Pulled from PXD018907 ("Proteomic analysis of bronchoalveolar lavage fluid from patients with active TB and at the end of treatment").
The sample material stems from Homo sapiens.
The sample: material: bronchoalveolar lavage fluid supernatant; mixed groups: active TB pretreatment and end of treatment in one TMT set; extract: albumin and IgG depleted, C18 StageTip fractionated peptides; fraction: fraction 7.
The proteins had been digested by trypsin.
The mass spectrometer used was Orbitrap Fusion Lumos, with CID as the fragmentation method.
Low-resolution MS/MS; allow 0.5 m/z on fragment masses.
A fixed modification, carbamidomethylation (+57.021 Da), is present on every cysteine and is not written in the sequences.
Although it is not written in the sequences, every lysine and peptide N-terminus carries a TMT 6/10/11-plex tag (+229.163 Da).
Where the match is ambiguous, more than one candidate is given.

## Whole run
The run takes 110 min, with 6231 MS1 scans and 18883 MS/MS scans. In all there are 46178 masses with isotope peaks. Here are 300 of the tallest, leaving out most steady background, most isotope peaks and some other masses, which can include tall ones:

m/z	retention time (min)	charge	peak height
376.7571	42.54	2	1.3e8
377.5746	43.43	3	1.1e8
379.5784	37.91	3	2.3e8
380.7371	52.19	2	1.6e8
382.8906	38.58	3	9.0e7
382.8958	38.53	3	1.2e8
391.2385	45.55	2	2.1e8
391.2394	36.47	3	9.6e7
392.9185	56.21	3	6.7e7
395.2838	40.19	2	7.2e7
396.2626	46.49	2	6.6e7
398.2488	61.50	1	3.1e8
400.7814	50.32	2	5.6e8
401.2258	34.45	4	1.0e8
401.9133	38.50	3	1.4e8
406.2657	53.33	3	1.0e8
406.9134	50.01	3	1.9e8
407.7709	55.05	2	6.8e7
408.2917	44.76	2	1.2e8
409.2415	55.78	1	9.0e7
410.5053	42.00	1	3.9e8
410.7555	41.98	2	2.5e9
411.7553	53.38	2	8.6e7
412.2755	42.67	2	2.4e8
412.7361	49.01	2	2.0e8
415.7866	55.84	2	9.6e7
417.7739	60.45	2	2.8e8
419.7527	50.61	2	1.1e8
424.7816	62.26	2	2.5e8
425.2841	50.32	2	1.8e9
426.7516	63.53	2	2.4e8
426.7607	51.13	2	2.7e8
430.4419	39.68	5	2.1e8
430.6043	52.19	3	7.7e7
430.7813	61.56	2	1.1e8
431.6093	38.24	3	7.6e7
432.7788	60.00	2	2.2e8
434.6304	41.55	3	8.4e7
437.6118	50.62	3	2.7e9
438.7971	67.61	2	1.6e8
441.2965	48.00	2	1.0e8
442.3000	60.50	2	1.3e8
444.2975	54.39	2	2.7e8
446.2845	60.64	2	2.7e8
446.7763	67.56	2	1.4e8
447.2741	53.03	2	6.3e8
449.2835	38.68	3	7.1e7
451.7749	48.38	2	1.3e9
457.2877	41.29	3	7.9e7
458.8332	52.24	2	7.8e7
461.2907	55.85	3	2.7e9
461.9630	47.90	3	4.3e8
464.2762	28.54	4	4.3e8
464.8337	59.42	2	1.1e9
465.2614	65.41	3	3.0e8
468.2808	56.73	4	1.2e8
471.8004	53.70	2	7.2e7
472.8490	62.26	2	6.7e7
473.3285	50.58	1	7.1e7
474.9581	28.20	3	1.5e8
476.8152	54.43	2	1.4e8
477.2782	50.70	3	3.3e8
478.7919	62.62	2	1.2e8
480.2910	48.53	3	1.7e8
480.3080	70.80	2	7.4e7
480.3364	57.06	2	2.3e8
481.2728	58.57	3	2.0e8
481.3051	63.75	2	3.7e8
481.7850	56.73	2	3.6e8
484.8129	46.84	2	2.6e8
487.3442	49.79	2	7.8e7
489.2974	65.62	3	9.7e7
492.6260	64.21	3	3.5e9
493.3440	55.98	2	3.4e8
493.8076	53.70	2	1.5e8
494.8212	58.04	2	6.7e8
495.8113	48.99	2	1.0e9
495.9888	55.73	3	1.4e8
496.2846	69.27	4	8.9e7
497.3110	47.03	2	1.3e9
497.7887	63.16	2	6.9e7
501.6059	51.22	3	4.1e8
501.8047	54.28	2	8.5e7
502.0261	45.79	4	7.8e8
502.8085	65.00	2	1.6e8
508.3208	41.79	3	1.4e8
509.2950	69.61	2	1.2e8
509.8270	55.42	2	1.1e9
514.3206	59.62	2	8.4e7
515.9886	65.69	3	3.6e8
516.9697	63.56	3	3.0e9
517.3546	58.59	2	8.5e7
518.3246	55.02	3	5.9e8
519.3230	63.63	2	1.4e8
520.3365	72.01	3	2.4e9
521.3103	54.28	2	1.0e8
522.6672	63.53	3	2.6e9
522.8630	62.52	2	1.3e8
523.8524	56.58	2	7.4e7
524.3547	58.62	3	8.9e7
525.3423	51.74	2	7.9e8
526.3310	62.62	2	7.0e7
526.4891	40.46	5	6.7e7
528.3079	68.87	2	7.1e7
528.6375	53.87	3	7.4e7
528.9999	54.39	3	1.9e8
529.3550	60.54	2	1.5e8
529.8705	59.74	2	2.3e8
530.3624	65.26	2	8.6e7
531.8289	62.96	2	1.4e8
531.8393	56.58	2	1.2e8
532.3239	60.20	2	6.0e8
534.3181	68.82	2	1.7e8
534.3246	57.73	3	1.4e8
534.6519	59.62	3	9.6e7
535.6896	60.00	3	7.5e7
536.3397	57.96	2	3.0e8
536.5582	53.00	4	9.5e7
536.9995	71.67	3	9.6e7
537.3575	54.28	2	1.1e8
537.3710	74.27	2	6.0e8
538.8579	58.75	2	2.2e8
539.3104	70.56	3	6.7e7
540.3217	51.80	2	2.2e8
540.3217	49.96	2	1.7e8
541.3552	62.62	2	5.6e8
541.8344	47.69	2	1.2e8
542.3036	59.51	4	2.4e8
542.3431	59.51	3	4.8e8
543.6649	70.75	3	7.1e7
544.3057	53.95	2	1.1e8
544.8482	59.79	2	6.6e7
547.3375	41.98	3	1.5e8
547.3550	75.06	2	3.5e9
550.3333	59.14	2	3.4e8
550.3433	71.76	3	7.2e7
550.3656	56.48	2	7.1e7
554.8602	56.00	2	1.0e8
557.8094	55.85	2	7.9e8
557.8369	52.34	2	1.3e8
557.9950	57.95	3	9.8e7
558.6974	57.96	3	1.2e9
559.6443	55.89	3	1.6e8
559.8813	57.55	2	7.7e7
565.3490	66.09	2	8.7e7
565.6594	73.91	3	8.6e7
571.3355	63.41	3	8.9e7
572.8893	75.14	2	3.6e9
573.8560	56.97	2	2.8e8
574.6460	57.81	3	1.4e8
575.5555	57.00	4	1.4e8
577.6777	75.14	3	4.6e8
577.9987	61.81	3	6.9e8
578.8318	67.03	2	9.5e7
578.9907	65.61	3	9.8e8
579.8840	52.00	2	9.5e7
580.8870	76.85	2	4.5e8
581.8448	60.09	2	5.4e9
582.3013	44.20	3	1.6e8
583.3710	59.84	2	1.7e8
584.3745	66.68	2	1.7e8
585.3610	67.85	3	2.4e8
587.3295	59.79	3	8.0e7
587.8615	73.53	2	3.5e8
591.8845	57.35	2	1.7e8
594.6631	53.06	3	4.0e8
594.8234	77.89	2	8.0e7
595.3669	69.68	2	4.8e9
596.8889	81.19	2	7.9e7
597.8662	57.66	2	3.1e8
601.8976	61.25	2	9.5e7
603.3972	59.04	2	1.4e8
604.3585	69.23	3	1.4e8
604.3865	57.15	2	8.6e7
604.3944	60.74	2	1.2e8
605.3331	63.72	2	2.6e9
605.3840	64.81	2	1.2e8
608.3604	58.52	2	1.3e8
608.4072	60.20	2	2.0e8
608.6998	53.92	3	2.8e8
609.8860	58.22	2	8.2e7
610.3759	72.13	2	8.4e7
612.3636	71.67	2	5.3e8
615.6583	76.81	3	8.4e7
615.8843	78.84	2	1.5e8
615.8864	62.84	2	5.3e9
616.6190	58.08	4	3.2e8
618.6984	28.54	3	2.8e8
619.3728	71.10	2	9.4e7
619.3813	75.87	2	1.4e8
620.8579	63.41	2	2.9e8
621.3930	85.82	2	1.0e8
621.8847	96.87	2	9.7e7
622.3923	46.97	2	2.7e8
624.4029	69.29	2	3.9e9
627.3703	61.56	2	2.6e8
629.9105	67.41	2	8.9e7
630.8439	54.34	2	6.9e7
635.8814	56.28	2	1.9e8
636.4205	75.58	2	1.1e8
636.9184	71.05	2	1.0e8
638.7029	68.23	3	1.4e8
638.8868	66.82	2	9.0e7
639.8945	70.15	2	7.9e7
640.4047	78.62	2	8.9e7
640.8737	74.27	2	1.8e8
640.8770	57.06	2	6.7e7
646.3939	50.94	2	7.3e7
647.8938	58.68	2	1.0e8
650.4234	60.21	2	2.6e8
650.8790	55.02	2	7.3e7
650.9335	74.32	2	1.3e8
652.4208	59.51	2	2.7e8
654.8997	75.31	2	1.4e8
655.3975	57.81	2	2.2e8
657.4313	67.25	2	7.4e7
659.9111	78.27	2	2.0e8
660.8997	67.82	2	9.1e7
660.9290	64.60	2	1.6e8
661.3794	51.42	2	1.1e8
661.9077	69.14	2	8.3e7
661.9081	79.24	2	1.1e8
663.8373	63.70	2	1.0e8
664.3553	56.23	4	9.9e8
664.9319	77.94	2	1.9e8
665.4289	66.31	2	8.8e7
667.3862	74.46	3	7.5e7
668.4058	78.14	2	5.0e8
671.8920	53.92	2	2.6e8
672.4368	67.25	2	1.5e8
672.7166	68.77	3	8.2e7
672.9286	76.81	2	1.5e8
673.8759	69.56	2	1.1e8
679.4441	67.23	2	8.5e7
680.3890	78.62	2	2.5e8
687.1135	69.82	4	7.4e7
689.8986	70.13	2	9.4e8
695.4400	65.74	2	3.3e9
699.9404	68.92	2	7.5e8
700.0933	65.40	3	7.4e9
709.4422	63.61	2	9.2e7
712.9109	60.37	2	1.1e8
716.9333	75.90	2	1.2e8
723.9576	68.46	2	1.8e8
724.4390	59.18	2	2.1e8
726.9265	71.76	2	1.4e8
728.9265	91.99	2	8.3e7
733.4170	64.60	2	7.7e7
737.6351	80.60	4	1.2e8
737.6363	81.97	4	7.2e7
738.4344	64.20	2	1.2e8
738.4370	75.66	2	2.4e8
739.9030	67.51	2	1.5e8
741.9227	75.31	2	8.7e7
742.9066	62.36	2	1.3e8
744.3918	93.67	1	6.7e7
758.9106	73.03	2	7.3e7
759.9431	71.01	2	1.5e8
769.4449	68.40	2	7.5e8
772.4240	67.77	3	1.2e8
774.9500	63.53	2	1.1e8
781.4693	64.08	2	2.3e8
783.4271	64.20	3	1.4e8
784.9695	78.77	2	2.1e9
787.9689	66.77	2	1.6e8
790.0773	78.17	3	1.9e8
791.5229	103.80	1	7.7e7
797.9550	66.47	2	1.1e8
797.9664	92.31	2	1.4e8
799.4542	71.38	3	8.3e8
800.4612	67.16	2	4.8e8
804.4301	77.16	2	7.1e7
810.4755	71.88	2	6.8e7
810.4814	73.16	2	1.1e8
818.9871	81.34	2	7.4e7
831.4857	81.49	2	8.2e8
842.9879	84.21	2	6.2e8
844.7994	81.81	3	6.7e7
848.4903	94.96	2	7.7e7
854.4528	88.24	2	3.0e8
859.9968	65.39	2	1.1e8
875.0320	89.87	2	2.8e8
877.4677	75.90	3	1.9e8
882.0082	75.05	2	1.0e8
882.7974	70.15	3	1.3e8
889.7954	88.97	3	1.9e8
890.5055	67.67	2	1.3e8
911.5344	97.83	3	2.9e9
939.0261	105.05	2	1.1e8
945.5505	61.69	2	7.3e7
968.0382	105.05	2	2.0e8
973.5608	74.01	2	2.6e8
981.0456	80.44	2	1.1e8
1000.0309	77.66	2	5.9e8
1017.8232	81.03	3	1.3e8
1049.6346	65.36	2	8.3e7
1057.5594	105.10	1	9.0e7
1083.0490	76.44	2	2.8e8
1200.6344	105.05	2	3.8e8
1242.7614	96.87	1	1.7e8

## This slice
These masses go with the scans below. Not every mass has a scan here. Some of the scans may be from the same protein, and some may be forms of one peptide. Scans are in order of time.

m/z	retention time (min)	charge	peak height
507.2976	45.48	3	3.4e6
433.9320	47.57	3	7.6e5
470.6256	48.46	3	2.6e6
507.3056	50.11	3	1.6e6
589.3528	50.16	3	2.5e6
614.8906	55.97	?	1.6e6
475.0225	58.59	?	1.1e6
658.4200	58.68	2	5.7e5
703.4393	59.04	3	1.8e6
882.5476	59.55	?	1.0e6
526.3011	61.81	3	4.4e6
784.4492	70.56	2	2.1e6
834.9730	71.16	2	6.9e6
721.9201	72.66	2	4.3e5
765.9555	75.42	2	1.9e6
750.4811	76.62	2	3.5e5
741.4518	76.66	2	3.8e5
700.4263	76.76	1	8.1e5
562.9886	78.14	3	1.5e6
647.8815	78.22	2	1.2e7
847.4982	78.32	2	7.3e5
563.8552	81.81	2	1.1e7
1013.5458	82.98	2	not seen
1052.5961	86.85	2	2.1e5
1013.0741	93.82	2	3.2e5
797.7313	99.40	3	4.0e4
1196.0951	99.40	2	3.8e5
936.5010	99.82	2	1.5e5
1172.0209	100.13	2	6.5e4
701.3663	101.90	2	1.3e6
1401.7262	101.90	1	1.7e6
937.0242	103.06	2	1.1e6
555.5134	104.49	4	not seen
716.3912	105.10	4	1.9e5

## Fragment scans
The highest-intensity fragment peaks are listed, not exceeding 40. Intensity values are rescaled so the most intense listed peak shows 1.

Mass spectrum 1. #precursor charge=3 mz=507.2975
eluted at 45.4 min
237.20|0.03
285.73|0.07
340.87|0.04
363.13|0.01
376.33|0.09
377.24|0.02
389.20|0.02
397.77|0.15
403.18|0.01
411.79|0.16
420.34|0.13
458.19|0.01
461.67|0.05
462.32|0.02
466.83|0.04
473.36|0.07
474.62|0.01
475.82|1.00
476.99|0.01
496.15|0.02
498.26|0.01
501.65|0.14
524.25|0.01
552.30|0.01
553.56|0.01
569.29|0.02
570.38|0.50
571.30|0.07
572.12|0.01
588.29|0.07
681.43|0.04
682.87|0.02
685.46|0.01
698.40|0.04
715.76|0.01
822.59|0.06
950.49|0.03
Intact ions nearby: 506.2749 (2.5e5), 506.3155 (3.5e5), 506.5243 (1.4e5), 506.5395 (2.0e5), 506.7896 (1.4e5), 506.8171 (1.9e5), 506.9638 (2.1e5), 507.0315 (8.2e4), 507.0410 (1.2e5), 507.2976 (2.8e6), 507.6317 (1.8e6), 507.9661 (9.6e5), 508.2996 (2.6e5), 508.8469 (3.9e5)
Annotation:
- 376.33: y1 +K
- 473.36: y2 +P
- 237.20: y2 2+
- 570.38: y3 +P
- 285.73: y3 2+
- 698.40: y4 +Q
- 588.29: b3 +FPN
- 822.59: b5 +PH
- 411.79: b5 2+
- 950.49: b6 +Q
- 475.82: b6 2+
- 681.43: y4-NH3
- 340.87: y4-H2O 2+
- 501.65: precursor-H2O 3+
Proposed sequence: FPNPHQPPK (near certain)

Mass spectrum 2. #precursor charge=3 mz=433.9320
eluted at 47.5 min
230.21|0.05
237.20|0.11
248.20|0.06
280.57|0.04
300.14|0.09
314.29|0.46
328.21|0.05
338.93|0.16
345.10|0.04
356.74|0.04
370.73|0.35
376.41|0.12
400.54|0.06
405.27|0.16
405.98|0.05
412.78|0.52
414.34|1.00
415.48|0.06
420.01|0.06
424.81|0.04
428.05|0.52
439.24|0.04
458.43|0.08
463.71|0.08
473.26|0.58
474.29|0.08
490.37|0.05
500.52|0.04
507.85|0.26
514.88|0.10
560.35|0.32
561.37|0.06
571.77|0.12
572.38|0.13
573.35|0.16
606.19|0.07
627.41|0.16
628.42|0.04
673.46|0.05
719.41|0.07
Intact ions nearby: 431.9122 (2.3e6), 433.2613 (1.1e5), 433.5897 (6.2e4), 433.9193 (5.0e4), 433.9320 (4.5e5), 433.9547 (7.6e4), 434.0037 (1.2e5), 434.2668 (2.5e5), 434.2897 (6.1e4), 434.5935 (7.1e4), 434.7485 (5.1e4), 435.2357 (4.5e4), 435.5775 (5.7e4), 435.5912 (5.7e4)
Annotation:
- 376.41: y1 +K
- 473.26: y2 +P
- 237.20: y2 2+
- 560.35: y3 +S
- 673.46: y4 +L
- 490.37: b2 +YP
- 627.41: b3 +H
- 314.29: b3 2+
- 370.73: b4 2+ +L
- 414.34: b5 2+ +S
- 405.27: b5-H2O 2+
- 428.05: precursor-H2O 3+
- 474.29: y2 isotope
- 561.37: y3 isotope
- 628.42: b3 isotope
Proposed sequence: YPHLSPK (near certain)

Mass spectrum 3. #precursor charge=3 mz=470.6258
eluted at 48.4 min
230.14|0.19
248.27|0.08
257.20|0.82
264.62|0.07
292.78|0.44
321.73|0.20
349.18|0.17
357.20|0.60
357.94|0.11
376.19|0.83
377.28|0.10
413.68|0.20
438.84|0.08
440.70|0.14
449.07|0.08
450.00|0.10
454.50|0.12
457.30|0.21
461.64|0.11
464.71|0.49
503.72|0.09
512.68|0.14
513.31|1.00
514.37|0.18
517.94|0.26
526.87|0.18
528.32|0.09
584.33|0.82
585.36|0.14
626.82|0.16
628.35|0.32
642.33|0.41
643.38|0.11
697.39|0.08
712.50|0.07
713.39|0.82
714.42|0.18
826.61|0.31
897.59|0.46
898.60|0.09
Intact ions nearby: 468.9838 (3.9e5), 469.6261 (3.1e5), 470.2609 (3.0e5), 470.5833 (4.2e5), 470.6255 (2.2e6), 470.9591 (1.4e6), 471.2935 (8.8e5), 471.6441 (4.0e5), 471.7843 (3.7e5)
Annotation:
- 376.19: y1 +K
- 513.31: y2 +H
- 584.33: y3 +A
- 292.78: y3 2+
- 697.39: y4 +L
- 349.18: y4 2+
- 526.87: y8 2+
- 457.30: b3 +AGV
- 528.32: b4 +A
- 264.62: b4 2+
- 642.33: b5 +N
- 321.73: b5 2+
- 713.39: b6 +A
- 357.20: b6 2+
- 826.61: b7 +L
- 413.68: b7 2+
- 897.59: b8 +A
- 517.94: b9 2+ +H
- 257.20: y2 2+ or y5 3+
- 464.71: precursor-H2O 3+
- 377.28: y1 isotope
- 514.37: y2 isotope
- 585.36: y3 isotope
- 643.38: b5 isotope
- 714.42: b6 isotope
- 898.60: b8 isotope
Proposed sequence: AGVANALAHK (near certain)

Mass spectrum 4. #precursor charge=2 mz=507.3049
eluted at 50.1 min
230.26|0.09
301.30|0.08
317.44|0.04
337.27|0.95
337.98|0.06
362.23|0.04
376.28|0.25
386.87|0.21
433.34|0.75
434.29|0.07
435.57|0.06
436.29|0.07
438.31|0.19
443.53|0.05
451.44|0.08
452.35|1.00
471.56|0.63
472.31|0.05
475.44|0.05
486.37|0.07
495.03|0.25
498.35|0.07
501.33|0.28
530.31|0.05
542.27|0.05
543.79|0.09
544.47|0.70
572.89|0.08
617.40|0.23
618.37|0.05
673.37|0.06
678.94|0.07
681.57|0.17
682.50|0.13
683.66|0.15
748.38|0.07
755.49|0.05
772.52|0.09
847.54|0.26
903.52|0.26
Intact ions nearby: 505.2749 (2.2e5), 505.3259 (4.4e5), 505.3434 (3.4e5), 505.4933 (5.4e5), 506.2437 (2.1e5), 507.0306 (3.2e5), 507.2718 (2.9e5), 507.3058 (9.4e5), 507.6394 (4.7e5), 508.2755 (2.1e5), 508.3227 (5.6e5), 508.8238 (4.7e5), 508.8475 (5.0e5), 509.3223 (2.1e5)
Annotation: nothing assigned
Proposed sequence: unidentified

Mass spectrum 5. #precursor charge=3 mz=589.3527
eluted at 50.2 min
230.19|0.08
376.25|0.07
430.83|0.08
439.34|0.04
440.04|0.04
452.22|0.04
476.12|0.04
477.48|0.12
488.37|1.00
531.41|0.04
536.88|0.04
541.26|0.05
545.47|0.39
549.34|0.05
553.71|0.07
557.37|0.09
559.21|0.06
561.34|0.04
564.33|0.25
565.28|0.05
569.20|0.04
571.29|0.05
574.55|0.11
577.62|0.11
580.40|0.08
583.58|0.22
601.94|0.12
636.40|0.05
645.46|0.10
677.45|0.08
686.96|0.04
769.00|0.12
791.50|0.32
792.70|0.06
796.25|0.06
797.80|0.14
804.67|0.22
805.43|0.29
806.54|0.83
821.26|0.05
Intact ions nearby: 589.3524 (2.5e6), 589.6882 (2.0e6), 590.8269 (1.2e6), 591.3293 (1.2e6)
Annotation:
- 376.25: y1 +K
- 477.48: y2 +T
- 564.33: y3 +S
- 677.45: y4 +L
- 791.50: y5 +N
- 430.83: b3 2+ +KLC
- 488.37: b4 2+ +D
- 545.47: b5 2+ +N
- 601.94: b6 2+ +L
- 645.46: b7 2+ +S
- 636.40: b7-H2O 2+
- 686.96: b8-H2O 2+
- 583.58: precursor-H2O 3+
- 565.28: y3 isotope
- 792.70: y5 isotope
Proposed sequence: KLCDNLSTK (near certain)

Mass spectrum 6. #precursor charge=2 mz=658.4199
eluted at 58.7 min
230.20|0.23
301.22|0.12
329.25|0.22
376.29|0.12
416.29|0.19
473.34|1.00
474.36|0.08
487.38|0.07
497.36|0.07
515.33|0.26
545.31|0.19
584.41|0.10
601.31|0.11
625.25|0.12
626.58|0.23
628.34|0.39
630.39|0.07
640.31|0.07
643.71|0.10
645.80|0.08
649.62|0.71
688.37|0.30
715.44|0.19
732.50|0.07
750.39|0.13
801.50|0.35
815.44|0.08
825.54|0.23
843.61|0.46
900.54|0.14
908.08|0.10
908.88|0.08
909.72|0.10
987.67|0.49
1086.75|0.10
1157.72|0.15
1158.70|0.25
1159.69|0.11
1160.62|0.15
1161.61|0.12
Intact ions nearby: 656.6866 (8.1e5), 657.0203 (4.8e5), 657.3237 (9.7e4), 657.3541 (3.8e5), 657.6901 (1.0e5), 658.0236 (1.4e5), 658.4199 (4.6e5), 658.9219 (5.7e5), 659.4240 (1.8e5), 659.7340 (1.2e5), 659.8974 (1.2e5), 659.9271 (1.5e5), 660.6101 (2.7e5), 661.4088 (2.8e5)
Annotation:
- 376.29: y1 +K
- 473.34: y2 +P
- 601.31: y3 +Q
- 688.37: y4 +S
- 801.50: y5 +L
- 987.67: y7 +VS
- 329.25: b1 +V
- 515.33: b3 +VS
- 628.34: b4 +L
- 715.44: b5 +S
- 843.61: b6 +Q
- 584.41: y3-NH3
- 497.36: b3-H2O
- 825.54: b6-H2O
- 301.22: a1
- 487.38: a3
- 815.44: a6
- 649.62: precursor-H2O 2+
- 474.36: y2 isotope
Proposed sequence: VVSLSQPK (likely); alternatively VSVLSQPK (long shot)

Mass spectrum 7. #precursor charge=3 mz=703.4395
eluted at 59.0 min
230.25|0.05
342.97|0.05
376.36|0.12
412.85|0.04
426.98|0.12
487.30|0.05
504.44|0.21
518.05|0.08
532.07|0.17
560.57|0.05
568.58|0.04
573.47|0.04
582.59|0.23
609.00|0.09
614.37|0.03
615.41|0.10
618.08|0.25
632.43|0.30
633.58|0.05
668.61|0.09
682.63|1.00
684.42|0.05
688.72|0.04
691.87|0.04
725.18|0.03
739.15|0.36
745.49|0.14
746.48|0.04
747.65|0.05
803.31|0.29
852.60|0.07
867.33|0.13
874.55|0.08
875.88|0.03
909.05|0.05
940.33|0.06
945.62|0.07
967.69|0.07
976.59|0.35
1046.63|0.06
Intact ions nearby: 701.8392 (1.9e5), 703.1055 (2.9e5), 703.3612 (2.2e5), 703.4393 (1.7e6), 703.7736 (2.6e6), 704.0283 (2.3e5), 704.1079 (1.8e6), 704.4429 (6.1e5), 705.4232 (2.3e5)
Annotation:
- 376.36: y1 +K
- 504.44: y2 +Q
- 632.43: y3 +Q
- 745.49: y4 +I
- 874.55: y5 +E
- 945.62: y6 +A
- 1046.63: y7 +T
- 684.42: b2 +PK
- 342.97: b2 2+
- 852.60: b4 +PA
- 426.98: b4 2+
- 532.07: b6 2+ +PL
- 582.59: b7 2+ +T
- 618.08: b8 2+ +A
- 682.63: b9 2+ +E
- 739.15: b10 2+ +I
- 803.31: b11 2+ +Q
- 867.33: b12 2+ +Q
- 487.30: y2-NH3
- 614.37: y3-H2O
- 615.41: y3-NH3
- 573.47: b7-H2O 2+
- 609.00: b8-H2O 2+
- 633.58: y3 isotope
- 746.48: y4 isotope
Proposed sequence: PKPAPLTAEIQQK (near certain)

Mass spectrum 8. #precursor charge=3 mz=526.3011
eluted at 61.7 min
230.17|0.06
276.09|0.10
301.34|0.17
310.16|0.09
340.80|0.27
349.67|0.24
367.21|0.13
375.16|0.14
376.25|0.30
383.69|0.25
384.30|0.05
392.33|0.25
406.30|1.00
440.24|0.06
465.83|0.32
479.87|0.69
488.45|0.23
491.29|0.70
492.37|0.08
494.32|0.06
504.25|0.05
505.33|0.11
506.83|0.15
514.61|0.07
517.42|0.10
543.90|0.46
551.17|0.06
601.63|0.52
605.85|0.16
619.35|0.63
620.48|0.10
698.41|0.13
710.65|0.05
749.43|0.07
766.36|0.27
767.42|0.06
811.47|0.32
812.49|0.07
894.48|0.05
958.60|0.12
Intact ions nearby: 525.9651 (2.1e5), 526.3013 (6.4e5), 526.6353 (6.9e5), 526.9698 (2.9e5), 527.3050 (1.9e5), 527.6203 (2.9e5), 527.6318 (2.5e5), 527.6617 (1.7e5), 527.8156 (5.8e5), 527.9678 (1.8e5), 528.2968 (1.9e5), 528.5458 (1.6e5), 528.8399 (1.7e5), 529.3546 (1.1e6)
Annotation:
- 376.25: y1 +K
- 491.29: y2 +D
- 619.35: y3 +Q
- 310.16: y3 2+
- 766.36: y4 +F
- 383.69: y4 2+
- 440.24: y5 2+ +L
- 605.85: y8 2+ +PSF
- 367.21: b1 +H
- 551.17: b3 +PS
- 276.09: b3 2+
- 698.41: b4 +F
- 349.67: b4 2+
- 811.47: b5 +L
- 406.30: b5 2+
- 958.60: b6 +F
- 479.87: b6 2+
- 543.90: b7 2+ +Q
- 601.63: b8 2+ +D
- 749.43: y4-NH3
- 340.80: b4-H2O 2+
- 375.16: y4-NH3 2+ or y4-H2O 2+
- 492.37: y2 isotope
- 620.48: y3 isotope
- 767.42: y4 isotope
- 812.49: b5 isotope
Proposed sequence: HPSFLFQDK (near certain)

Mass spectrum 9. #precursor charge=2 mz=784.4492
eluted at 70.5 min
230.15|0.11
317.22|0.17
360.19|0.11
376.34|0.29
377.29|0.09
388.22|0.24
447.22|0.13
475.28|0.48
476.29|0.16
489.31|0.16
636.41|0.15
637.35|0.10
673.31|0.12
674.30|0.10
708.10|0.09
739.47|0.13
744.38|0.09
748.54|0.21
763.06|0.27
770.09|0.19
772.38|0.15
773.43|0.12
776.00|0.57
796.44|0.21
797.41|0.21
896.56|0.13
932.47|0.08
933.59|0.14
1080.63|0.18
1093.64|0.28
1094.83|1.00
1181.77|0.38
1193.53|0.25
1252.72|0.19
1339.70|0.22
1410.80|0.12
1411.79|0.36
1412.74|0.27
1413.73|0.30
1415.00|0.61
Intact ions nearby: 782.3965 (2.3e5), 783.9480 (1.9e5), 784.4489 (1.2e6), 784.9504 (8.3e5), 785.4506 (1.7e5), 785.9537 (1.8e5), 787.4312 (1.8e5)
Annotation:
- 376.34: y1 +K
- 489.31: y2 +L
- 636.41: y3 +F
- 796.44: y4 +C
- 1093.64: y7 +PTV
- 317.22: b1 +S
- 388.22: b2 +A
- 475.28: b3 +S
- 673.31: b5 +PT
- 772.38: b6 +V
- 932.47: b7 +C
- 360.19: a2
- 447.22: a3
- 744.38: a6
- 377.29: y1 isotope
- 476.29: b3 isotope
Proposed sequence: SASPTVCFLK (near certain)

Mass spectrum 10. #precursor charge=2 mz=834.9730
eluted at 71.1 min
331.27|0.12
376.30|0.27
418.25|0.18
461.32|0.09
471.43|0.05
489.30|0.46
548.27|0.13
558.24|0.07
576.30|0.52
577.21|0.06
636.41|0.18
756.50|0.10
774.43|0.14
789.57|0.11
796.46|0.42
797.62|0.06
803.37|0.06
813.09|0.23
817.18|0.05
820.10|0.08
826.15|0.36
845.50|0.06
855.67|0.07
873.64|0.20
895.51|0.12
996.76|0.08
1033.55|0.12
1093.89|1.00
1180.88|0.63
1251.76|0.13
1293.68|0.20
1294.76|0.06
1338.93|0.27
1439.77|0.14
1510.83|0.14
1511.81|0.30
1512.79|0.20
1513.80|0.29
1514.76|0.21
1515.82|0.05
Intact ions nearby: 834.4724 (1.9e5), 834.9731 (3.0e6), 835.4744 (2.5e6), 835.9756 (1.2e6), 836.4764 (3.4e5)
Relative to scan 9, this peptide measures about 101.05 Da heavier. Recurring here: scan 9's y1, y3 and y4. Moved by the same mass: scan 9's b1 to 418.25 (b2 here), b3 to 576.30 (b4 here), b5 to 774.43 (b6 here), b6 to 873.64 (b7 here), b7 to 1033.55 (b8 here).
Annotation:
- 376.30: y1 +K
- 636.41: y3 +FL
- 796.46: y4 +C
- 895.51: y5 +V
- 996.76: y6 +T
- 1180.88: y8 +SP
- 1251.76: y9 +A
- 1338.93: y10 +S
- 331.27: b1 +T
- 418.25: b2 +S
- 576.30: b4 +AS
- 774.43: b6 +PT
- 873.64: b7 +V
- 1033.55: b8 +C
- 1293.68: b10 +FL
- 558.24: b4-H2O
- 756.50: b6-H2O
- 855.67: b7-H2O
- 461.32: a3
- 548.27: a4
- 845.50: a7
- 489.30: b3 or y2
- 826.15: precursor-H2O 2+
- 577.21: b4 isotope
- 797.62: y4 isotope
- 1294.76: b10 isotope
Proposed sequence: TSASPTVCFLK (near certain)

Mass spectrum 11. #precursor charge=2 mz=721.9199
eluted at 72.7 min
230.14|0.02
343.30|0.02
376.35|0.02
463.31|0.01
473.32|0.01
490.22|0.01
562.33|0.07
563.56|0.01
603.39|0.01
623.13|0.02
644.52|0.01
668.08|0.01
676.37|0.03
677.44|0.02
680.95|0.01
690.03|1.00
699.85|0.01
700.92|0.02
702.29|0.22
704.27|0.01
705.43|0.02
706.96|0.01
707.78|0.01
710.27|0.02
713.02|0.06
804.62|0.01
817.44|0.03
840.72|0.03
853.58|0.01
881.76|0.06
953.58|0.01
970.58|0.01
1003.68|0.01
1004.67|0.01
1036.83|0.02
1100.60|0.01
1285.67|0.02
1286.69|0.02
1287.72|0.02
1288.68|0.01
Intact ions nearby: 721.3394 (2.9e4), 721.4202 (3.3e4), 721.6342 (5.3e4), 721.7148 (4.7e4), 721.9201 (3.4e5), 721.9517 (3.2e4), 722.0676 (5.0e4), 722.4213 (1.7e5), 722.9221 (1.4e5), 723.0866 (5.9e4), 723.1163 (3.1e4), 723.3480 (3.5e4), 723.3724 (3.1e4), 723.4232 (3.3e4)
Annotation:
- 376.35: y1 +K
- 463.31: y2 +S
- 562.33: y3 +V
- 713.02: precursor-H2O 2+
Proposed sequence: LM[Oxidation]IYDVSK (very likely)

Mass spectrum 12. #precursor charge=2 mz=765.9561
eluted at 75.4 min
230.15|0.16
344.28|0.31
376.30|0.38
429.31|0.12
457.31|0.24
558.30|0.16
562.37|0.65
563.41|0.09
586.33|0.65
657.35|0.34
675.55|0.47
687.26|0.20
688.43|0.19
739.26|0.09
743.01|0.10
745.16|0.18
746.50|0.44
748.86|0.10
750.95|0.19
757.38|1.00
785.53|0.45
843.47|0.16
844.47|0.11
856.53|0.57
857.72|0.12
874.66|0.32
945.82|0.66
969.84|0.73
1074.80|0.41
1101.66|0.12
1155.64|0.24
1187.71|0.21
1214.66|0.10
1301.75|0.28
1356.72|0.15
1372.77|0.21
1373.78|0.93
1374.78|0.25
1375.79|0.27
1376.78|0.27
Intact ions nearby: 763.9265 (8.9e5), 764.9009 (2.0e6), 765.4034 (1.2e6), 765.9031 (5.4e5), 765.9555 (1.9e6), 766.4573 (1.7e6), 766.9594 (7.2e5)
Annotation:
- 376.30: y1 +K
- 562.37: y2 +W
- 675.55: y3 +L
- 746.50: y4 +A
- 874.66: y5 +Q
- 1074.80: y7 +EA
- 1187.71: y8 +L
- 344.28: b1 +N
- 457.31: b2 +L
- 586.33: b3 +E
- 657.35: b4 +A
- 785.53: b5 +Q
- 856.53: b6 +A
- 1155.64: b8 +LW
- 429.31: a2
- 558.30: a3
- 757.38: precursor-H2O 2+
- 563.41: y2 isotope
- 857.72: b6 isotope
Proposed sequence: NLEAQALWK (near certain)

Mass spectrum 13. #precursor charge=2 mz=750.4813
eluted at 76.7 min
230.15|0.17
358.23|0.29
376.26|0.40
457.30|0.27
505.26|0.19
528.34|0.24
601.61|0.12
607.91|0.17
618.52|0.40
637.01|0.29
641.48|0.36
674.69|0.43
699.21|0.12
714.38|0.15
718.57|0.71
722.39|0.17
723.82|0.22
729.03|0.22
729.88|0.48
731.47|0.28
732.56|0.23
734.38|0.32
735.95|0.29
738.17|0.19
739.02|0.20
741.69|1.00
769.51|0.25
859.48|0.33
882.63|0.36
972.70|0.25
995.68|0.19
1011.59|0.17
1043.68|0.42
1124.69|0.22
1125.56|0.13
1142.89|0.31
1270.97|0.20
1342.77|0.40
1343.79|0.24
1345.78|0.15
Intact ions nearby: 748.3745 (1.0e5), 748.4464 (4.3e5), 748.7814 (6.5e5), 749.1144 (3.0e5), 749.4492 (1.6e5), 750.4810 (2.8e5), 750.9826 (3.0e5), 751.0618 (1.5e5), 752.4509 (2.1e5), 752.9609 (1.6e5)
Annotation:
- 376.26: y1 +K
- 505.26: y2 +E
- 618.52: y3 +I
- 731.47: y4 +I
- 859.48: y5 +Q
- 972.70: y6 +L
- 1043.68: y7 +A
- 1142.89: y8 +V
- 358.23: b1 +Q
- 457.30: b2 +V
- 528.34: b3 +A
- 641.48: b4 +L
- 769.51: b5 +Q
- 882.63: b6 +I
- 995.68: b7 +I
- 1124.69: b8 +E
- 714.38: y4-NH3
- 741.69: precursor-H2O 2+
- 1125.56: b8 isotope
Proposed sequence: QVALQIIEK (near certain)

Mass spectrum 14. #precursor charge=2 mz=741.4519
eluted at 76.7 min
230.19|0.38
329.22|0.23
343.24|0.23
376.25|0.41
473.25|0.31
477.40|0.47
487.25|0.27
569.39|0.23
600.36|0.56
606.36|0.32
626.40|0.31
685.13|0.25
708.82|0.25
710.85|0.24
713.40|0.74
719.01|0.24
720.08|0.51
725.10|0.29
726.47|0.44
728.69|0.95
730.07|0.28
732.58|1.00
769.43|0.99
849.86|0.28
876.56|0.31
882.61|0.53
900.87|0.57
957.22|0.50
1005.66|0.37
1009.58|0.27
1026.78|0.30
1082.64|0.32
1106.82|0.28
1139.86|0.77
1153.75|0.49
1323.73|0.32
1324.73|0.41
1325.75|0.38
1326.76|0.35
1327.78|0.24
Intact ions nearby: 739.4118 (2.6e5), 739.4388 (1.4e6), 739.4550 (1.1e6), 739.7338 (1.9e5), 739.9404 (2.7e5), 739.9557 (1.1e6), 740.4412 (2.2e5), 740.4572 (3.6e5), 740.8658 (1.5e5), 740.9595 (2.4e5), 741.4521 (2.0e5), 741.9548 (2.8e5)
Annotation:
- 376.25: y1 +K
- 477.40: y2 +T
- 606.36: y3 +E
- 769.43: y4 +Y
- 882.61: y5 +I
- 1082.64: y7 +SL
- 1153.75: y8 +A
- 329.22: b1 +V
- 487.25: b3 +AS
- 600.36: b4 +L
- 713.40: b5 +I
- 876.56: b6 +Y
- 1005.66: b7 +E
- 1106.82: b8 +T
- 732.58: precursor-H2O 2+
Proposed sequence: VASLIYETK (near certain)

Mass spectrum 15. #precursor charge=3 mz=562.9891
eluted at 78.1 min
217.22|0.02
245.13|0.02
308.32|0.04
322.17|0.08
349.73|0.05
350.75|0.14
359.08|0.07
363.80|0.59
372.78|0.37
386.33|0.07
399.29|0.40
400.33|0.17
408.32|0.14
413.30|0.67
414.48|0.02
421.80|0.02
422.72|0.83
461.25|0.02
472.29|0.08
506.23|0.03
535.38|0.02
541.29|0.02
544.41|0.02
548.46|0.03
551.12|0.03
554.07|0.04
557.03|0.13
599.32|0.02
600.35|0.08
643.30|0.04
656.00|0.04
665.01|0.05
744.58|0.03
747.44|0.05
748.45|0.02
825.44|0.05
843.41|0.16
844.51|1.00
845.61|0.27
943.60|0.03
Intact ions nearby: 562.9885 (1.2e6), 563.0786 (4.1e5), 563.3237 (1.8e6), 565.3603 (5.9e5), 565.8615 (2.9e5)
Annotation:
- 472.29: y4
- 600.35: y5 +Q
- 747.44: y6 +F
- 844.51: y7 +P
- 422.72: y7 2+
- 943.60: y8 +V
- 506.23: b2 +EF
- 643.30: b3 +H
- 322.17: b3 2+
- 372.78: b4 2+ +T
- 843.41: b5 +V
- 825.44: b5-H2O
- 535.38: b7-H2O 2+
- 557.03: precursor-H2O 3+
- 748.45: y6 isotope
- 845.61: y7 isotope
Proposed sequence: EFHTVPFQLLAR (near certain)

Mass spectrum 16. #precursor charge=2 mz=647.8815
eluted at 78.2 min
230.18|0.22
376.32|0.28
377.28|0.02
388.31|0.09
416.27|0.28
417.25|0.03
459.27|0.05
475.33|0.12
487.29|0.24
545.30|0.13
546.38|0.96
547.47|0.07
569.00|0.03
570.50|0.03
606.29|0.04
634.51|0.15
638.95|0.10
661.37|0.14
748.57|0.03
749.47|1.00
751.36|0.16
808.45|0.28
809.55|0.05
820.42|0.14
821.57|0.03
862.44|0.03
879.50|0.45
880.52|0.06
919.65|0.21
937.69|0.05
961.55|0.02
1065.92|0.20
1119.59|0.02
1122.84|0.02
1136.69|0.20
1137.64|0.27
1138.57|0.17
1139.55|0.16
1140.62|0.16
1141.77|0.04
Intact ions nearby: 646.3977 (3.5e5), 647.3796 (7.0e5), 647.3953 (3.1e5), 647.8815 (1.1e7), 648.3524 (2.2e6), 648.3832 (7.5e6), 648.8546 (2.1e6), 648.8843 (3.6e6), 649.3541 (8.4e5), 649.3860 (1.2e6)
Annotation:
- 376.32: y1 +K
- 475.33: y2 +V
- 546.38: y3 +A
- 661.37: y4 +D
- 808.45: y5 +F
- 879.50: y6 +A
- 416.27: b1 +W
- 487.29: b2 +A
- 634.51: b3 +F
- 749.47: b4 +D
- 820.42: b5 +A
- 862.44: y6-NH3
- 388.31: a1
- 459.27: a2
- 606.29: a3
- 638.95: precursor-H2O 2+
- 377.28: y1 isotope
- 417.25: b1 isotope
- 547.47: y3 isotope
- 809.55: y5 isotope
- 821.57: b5 isotope
- 880.52: y6 isotope
Proposed sequence: WAFDAVK (near certain)

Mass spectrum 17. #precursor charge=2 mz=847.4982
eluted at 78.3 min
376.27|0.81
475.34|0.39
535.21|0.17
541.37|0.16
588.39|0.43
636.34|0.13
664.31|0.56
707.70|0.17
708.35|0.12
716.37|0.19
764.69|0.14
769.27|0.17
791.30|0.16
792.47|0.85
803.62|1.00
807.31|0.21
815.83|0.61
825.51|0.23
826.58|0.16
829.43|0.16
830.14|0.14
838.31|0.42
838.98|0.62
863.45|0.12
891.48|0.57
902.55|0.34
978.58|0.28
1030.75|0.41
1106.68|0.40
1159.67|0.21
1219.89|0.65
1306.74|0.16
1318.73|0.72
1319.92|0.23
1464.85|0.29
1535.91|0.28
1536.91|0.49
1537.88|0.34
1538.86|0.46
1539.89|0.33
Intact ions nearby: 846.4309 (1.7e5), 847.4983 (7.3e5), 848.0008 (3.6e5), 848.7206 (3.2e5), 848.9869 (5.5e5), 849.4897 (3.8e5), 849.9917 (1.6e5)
Annotation:
- 376.27: y1 +K
- 475.34: y2 +V
- 588.39: y3 +L
- 716.37: y4 +Q
- 803.62: y5 +S
- 902.55: y6 +V
- 1030.75: y7 +Q
- 1159.67: y8 +E
- 1306.74: y9 +F
- 535.21: b3 +GTF
- 664.31: b4 +E
- 792.47: b5 +Q
- 891.48: b6 +V
- 978.58: b7 +S
- 1106.68: b8 +Q
- 1318.73: b10 +LV
- 636.34: a4
- 863.45: a6
- 838.98: precursor-H2O 2+
- 1319.92: b10 isotope
Proposed sequence: GTFEQVSQLVK (near certain)

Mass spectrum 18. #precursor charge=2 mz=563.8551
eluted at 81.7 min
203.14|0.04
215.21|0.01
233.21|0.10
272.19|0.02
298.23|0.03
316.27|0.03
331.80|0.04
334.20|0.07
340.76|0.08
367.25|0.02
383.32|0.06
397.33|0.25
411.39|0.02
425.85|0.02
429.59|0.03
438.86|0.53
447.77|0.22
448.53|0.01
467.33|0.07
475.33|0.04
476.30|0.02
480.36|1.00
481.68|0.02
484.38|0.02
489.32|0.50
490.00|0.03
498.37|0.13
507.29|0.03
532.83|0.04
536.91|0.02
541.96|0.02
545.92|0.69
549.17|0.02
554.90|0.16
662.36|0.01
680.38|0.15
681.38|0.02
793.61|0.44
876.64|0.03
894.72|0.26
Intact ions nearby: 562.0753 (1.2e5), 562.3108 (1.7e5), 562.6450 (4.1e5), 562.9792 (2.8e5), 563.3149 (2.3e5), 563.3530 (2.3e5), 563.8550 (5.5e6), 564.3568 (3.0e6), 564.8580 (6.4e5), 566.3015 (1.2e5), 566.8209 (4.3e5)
Annotation:
- 233.21: y2 +TL
- 334.20: y3 +T
- 367.25: b1 +H
- 480.36: b2 +L
- 680.38: b4 +SL
- 793.61: b5 +L
- 397.33: b5 2+
- 894.72: b6 +T
- 447.77: b6 2+
- 498.37: b7 2+ +T
- 316.27: y3-H2O
- 876.64: b6-H2O
- 554.90: precursor-H2O 2+
- 681.38: b4 isotope
Proposed sequence: HLSLLTTL (near certain)

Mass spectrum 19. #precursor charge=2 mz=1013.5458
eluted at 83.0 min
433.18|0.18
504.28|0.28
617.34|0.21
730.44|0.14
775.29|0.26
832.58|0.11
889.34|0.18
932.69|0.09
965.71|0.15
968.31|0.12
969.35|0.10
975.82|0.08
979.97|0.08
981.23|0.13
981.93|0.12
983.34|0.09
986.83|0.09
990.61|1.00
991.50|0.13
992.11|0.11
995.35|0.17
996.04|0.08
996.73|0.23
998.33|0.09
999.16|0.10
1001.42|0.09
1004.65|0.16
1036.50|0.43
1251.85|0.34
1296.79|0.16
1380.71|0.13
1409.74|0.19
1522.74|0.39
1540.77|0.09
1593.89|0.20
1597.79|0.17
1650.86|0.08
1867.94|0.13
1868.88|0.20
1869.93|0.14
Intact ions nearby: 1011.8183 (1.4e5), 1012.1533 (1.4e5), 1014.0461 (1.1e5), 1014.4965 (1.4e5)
Annotation:
- 433.18: y2 +GK
- 504.28: y3 +A
- 617.34: y4 +I
- 730.44: y5 +L
- 990.61: y7 +PY
- 1251.85: y10 +GGF
- 1380.71: y11 +E
- 1540.77: y12 +C
- 1597.79: y13 +G
- 775.29: b5
- 889.34: b7 +GG
- 1036.50: b8 +F
- 1409.74: b11 +PYL
- 1522.74: b12 +I
- 1593.89: b13 +A
- 1650.86: b14 +G
- 1004.65: precursor-H2O 2+
- 991.50: y7 isotope
Proposed sequence: AQGCEGGFPYLIAGK (near certain)

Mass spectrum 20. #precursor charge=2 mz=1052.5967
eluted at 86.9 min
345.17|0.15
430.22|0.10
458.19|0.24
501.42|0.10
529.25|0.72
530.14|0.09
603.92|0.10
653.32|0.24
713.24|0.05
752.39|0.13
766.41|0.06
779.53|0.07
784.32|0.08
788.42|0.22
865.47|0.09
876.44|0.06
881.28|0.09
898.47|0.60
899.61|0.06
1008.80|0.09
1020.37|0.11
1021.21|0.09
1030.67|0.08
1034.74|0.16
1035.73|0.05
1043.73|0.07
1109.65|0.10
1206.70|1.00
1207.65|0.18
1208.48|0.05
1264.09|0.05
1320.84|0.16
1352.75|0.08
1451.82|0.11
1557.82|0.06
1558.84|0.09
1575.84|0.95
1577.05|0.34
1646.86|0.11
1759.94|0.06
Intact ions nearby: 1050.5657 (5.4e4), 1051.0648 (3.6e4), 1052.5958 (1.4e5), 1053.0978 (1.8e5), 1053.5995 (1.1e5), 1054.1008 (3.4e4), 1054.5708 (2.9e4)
Annotation:
- 653.32: y3 +YNK
- 752.39: y4 +V
- 865.47: y5 +L
- 1109.65: y7 +PF
- 1206.70: y8 +P
- 603.92: y8 2+
- 1320.84: y9 +N
- 1575.84: y12 +PGT
- 788.42: y12 2+
- 1646.86: y13 +A
- 1759.94: y14 +L
- 345.17: b1 +D
- 458.19: b2 +L
- 529.25: b3 +A
- 784.32: b6 +PGT
- 898.47: b7 +N
- 1352.75: b11
- 1451.82: b12 +V
- 1557.82: y12-H2O
- 1558.84: y12-NH3
- 779.53: y12-H2O 2+
- 766.41: b6-H2O
- 430.22: a2
- 501.42: a3
- 1043.73: precursor-H2O 2+
- 530.14: b3 isotope
- 899.61: b7 isotope
- 1207.65: y8 isotope
Proposed sequence: DLAPGTNPPFLVYNK (near certain)

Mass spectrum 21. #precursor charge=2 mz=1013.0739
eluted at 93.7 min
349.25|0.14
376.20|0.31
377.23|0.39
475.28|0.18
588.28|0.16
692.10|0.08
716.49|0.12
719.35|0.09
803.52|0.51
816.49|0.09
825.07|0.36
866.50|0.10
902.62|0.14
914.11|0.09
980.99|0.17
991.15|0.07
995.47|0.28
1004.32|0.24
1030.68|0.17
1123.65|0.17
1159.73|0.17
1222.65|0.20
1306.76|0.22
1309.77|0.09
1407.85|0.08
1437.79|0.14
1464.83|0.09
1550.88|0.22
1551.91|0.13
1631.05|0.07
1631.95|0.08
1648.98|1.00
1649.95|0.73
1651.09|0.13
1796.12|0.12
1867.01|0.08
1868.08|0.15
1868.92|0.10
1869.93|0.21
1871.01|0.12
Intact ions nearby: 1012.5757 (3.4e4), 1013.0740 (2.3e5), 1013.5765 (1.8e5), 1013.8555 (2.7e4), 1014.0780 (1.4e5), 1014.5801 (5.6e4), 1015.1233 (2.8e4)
Against scan 17, the neutral mass is about 331.15 Da heavier. Shared peaks include that scan's y2, y3, y4, y5, y6, y7, y8 and y9. Moved by the same mass: scan 17's b3 to 866.50 (b6 here), b4 to 995.47 (b7 here), b5 to 1123.65 (b8 here), b6 to 1222.65 (b9 here), b7 to 1309.77 (b10 here).
Annotation:
- 376.20: y1 +K
- 475.28: y2 +V
- 588.28: y3 +L
- 716.49: y4 +Q
- 803.52: y5 +S
- 902.62: y6 +V
- 1030.68: y7 +Q
- 1159.73: y8 +E
- 1306.76: y9 +F
- 1407.85: y10 +T
- 1464.83: y11 +G
- 1551.91: y12 +S
- 1648.98: y13 +P
- 825.07: y13 2+
- 377.23: b1 +F
- 719.35: b5
- 866.50: b6 +F
- 995.47: b7 +E
- 1123.65: b8 +Q
- 1222.65: b9 +V
- 1309.77: b10 +S
- 1437.79: b11 +Q
- 1550.88: b12 +L
- 1631.05: y13-H2O
- 349.25: a1
- 1004.32: precursor-H2O 2+
Proposed sequence: FPSGTFEQVSQLVK (near certain)

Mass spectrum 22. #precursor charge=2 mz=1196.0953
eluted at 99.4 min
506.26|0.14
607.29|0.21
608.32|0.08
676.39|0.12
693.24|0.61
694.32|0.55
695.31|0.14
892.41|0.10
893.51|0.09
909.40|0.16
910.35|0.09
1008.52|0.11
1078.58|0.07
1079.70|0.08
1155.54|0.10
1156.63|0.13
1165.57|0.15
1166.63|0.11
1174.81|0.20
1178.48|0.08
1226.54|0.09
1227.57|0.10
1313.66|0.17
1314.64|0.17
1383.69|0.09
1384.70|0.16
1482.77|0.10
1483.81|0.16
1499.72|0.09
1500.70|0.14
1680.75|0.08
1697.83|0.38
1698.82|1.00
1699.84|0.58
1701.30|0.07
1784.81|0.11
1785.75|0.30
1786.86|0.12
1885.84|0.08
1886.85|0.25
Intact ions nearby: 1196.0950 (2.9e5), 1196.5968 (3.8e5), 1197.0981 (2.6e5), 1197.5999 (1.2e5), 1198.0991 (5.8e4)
Annotation:
- 693.24: y6
- 909.40: y8 +TD
- 1008.52: y9 +V
- 1155.54: y10 +F
- 1226.54: y11 +A
- 1313.66: y12 +S
- 1499.72: y13 +W
- 1697.83: y15 +PT
- 1784.81: y16 +S
- 1885.84: y17 +T
- 506.26: b2 +IY
- 607.29: b3 +T
- 892.41: b6 +SPT
- 1078.58: b7 +W
- 1165.57: b8 +S
- 1383.69: b10 +AF
- 1482.77: b11 +V
- 1698.82: b13 +TD
- 1785.75: b14 +S
- 676.39: b4-H2O
- 608.32: b3 isotope
- 910.35: y8 isotope
- 1166.63: b8 isotope
- 1314.64: y12 isotope
- 1699.84: b13 isotope
- 1786.86: b14 isotope
Proposed sequence: IYTSPTWSAFVTDSSWSAR (near certain)

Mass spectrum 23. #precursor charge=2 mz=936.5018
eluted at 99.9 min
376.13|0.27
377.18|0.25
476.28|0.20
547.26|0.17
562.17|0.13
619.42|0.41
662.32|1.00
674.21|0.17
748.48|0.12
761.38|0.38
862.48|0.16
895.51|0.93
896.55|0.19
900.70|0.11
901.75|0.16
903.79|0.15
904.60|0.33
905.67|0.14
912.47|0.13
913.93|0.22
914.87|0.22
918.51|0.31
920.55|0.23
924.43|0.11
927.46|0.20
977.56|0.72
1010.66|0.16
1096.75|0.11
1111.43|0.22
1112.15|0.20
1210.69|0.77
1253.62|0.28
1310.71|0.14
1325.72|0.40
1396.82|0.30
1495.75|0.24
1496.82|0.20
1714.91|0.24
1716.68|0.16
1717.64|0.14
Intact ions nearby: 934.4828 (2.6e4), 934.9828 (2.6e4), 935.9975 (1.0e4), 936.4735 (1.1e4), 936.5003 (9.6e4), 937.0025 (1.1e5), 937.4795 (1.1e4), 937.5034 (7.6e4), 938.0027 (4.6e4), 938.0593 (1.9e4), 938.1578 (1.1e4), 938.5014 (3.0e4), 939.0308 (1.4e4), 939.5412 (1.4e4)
Annotation:
- 376.13: y1 +K
- 562.17: y2 +W
- 619.42: y3 +G
- 748.48: y4 +E
- 895.51: y5 +F
- 1010.66: y6 +D
- 1111.43: y7 +T
- 1210.69: y8 +V
- 1325.72: y9 +D
- 1396.82: y10 +A
- 1495.75: y11 +V
- 476.28: b2 +FV
- 547.26: b3 +A
- 662.32: b4 +D
- 761.38: b5 +V
- 862.48: b6 +T
- 977.56: b7 +D
- 1253.62: b9 +FE
- 1310.71: b10 +G
- 927.46: precursor-H2O 2+
- 896.55: y5 isotope
Proposed sequence: FVADVTDFEGWK (near certain)

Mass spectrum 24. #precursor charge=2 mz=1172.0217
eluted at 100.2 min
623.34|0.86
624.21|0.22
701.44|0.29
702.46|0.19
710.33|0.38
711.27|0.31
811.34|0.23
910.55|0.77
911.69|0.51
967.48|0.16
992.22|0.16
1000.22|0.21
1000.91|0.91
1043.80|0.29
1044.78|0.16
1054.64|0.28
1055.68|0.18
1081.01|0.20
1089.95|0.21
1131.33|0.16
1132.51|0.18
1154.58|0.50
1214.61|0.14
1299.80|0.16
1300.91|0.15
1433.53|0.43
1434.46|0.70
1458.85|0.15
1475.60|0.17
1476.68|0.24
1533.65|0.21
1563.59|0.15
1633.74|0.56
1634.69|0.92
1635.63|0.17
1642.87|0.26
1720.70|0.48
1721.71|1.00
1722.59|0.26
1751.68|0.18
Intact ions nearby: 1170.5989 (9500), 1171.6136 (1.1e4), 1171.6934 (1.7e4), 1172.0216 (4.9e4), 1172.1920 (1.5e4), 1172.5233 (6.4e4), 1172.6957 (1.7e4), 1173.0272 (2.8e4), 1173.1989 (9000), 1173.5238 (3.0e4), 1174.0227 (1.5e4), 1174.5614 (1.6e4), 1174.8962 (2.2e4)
Annotation:
- 623.34: y5
- 710.33: y6 +S
- 1433.53: y13
- 811.34: b5
- 910.55: b6 +V
- 967.48: b7 +G
- 1054.64: b8 +S
- 1214.61: b9 +C
- 1475.60: b11 +CT
- 1633.74: b13 +SA
- 1720.70: b14 +S
- 624.21: y5 isotope
- 911.69: b6 isotope
- 1055.68: b8 isotope
Proposed sequence: SYLSMVGSCCTSASPTVCF (very likely)

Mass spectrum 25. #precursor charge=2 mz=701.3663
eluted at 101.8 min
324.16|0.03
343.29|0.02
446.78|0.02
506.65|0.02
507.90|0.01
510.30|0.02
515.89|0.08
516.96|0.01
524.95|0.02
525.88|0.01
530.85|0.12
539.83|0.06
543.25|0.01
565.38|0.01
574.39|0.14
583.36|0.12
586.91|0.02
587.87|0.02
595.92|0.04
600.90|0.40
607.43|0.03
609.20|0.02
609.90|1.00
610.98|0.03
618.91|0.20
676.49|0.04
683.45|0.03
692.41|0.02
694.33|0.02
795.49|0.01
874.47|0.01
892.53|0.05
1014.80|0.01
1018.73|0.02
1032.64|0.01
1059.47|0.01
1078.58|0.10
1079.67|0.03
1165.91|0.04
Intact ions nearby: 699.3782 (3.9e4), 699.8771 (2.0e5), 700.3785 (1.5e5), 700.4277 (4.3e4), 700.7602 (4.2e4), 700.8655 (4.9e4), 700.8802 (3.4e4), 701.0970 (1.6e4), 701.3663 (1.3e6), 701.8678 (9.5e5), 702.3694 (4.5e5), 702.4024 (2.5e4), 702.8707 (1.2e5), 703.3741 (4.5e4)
Relative to scan 22, this peptide measures about 989.46 Da lighter. Recurring here: that scan's b3, b6 and b7. Moved by the same mass: scan 22's y12 to 324.16 (y3 here), y13 to 510.30 (y4 here).
Annotation:
- 324.16: y3 +SAF
- 510.30: y4 +W
- 343.29: b1 +I
- 607.43: b3 +YT
- 694.33: b4 +S
- 892.53: b6 +PT
- 1078.58: b7 +W
- 676.49: b4-H2O
- 874.47: b6-H2O
- 692.41: precursor-H2O 2+
- 1079.67: b7 isotope
Proposed sequence: IYTSPTWSAF (very likely)

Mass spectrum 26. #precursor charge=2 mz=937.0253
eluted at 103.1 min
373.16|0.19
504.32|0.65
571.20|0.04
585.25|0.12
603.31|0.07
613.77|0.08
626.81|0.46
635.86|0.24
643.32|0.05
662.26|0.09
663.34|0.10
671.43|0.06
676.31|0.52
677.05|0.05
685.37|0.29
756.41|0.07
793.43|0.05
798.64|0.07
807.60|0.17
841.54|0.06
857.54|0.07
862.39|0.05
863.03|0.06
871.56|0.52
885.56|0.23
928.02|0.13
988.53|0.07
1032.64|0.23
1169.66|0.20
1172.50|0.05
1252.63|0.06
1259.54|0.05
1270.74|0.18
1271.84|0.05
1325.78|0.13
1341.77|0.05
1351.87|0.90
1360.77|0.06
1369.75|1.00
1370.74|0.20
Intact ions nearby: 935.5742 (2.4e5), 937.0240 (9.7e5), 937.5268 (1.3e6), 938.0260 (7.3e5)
Annotation:
- 504.32: y4
- 603.31: y5 +V
- 841.54: y7 +HT
- 988.53: y8 +F
- 643.32: b4
- 756.41: b5 +L
- 885.56: b6 +E
- 1032.64: b7 +F
- 1169.66: b8 +H
- 1270.74: b9 +T
- 635.86: b9 2+
- 1369.75: b10 +V
- 685.37: b10 2+
- 807.60: b12 2+ +PF
- 871.56: b13 2+ +Q
- 1252.63: b9-H2O
- 1351.87: b10-H2O
- 857.54: a6
- 1341.77: a10
- 585.25: b8 2+ or y5-H2O
- 928.02: precursor-H2O 2+
- 1271.84: b9 isotope
- 1370.74: b10 isotope
Proposed sequence: TLQALEFHTVPFQL (near certain)

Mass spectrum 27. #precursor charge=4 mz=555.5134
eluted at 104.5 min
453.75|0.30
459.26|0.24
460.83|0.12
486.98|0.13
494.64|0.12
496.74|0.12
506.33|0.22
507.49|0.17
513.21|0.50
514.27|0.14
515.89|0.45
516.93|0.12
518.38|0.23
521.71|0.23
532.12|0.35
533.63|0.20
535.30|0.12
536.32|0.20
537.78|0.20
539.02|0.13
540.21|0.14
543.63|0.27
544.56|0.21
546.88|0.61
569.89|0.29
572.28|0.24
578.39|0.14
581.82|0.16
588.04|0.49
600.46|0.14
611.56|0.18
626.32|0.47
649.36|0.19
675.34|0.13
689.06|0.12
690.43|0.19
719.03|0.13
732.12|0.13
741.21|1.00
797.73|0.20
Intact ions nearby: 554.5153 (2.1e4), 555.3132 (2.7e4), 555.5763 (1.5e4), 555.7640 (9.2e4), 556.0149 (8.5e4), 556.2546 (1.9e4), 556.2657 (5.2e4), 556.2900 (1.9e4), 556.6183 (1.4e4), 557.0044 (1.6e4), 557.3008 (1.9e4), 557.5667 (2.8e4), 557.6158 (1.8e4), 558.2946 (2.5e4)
Annotation: nothing assigned
Proposed sequence: not identified

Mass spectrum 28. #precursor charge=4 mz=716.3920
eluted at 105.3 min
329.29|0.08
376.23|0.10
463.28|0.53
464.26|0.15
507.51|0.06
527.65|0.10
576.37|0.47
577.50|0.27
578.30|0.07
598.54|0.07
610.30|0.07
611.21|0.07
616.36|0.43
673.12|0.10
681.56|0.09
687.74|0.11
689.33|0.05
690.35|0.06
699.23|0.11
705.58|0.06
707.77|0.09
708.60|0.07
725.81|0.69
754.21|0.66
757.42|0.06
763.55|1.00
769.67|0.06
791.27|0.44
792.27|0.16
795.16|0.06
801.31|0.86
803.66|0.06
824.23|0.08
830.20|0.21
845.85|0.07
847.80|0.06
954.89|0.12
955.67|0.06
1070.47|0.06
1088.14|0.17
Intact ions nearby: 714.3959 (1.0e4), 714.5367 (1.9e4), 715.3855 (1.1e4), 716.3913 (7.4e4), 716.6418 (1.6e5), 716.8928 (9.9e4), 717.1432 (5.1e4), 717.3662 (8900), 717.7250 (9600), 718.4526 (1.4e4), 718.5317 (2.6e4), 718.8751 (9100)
Annotation:
- 376.23: y1 +K
- 463.28: y2 +S
- 576.37: y3 +L
- 689.33: y4 +I
- 791.27: y12 2+
- 954.89: y15 2+ +DVL
- 329.29: b1 +V
- 1070.47: b8
- 690.35: b11 2+ +VLP
- 681.56: b11-H2O 2+
- 464.26: y2 isotope
Proposed sequence: VPTADLEDVLPLAEDITNILSK with a calcium ion in place of two protons (+37.947 Da) (unlocalised) (very likely)

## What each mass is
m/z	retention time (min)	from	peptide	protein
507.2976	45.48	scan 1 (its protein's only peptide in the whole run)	FPNPHQPPK	MUC7 (rests on one peptide)
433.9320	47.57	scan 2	YPHLSPK	CLIC2
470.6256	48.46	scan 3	AGVANALAHK	HBB (or a close relative)
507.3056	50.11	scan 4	unlabelled	-
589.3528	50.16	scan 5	KLCDNLSTK	GC
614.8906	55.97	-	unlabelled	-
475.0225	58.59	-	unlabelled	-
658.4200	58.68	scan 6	VVSLSQPK (uncertain)	VCP, if the peptide is right
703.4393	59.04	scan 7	PKPAPLTAEIQQK	CTSC
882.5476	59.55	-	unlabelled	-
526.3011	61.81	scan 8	HPSFLFQDK	LGALS3BP
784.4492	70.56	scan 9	SASPTVCFLK	GC
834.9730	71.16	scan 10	TSASPTVCFLK	GC
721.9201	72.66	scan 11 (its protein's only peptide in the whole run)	LM[Oxidation]IYDVSK	IGLV2-11 (rests on one peptide)
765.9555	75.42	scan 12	NLEAQALWK	LGALS3BP
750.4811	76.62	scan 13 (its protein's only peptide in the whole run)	QVALQIIEK	ABCA13 (rests on one peptide)
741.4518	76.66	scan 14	VASLIYETK	C9
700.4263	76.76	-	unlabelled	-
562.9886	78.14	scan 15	EFHTVPFQLLAR	LGALS3BP
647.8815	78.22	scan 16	WAFDAVK	AMBP
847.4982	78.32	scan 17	GTFEQVSQLVK	GC
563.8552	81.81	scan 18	HLSLLTTL	GC
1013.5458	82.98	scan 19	AQGCEGGFPYLIAGK	CTSC
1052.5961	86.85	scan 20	DLAPGTNPPFLVYNK	CLIC2
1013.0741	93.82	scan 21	FPSGTFEQVSQLVK	GC
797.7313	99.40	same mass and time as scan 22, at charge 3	IYTSPTWSAFVTDSSWSAR	LGALS3BP
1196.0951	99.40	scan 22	IYTSPTWSAFVTDSSWSAR	LGALS3BP
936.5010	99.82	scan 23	FVADVTDFEGWK	LGALS3BP
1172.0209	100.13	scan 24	SYLSMVGSCCTSASPTVCF	GC
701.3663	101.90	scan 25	IYTSPTWSAF	LGALS3BP
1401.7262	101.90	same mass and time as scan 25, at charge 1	IYTSPTWSAF	LGALS3BP
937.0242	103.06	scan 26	TLQALEFHTVPFQL	LGALS3BP
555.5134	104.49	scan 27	unlabelled	-
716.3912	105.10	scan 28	VPTADLEDVLPLAEDITNILSK with a calcium ion in place of two protons (+37.947 Da) (unlocalised)	GC

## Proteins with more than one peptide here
- Scans 2 and 20: 2 peptides of Chloride intracellular channel protein 2 (CLIC2, O15247). These scans cover residues 63-77 and 99-105 of its 247 residues.
- Scans 5, 9, 10, 17, 18, 21, 24 and 28: 8 peptides of Vitamin D-binding protein (GC, P02774). These scans cover residues 52-65, 181-201, 208-215, 243-264 and 284-292 of its 474 residues.
- Scans 7 and 19: 2 peptides of Dipeptidyl peptidase 1 (CTSC, P53634). These scans cover residues 215-227 and 295-309 of its 463 residues.
- Scans 8, 12, 15, 22, 23, 25 and 26: 7 peptides of Galectin-3-binding protein (LGALS3BP, Q08380). These scans cover residues 179-187, 377-393, 408-426, 466-474 and 530-541 of its 585 residues.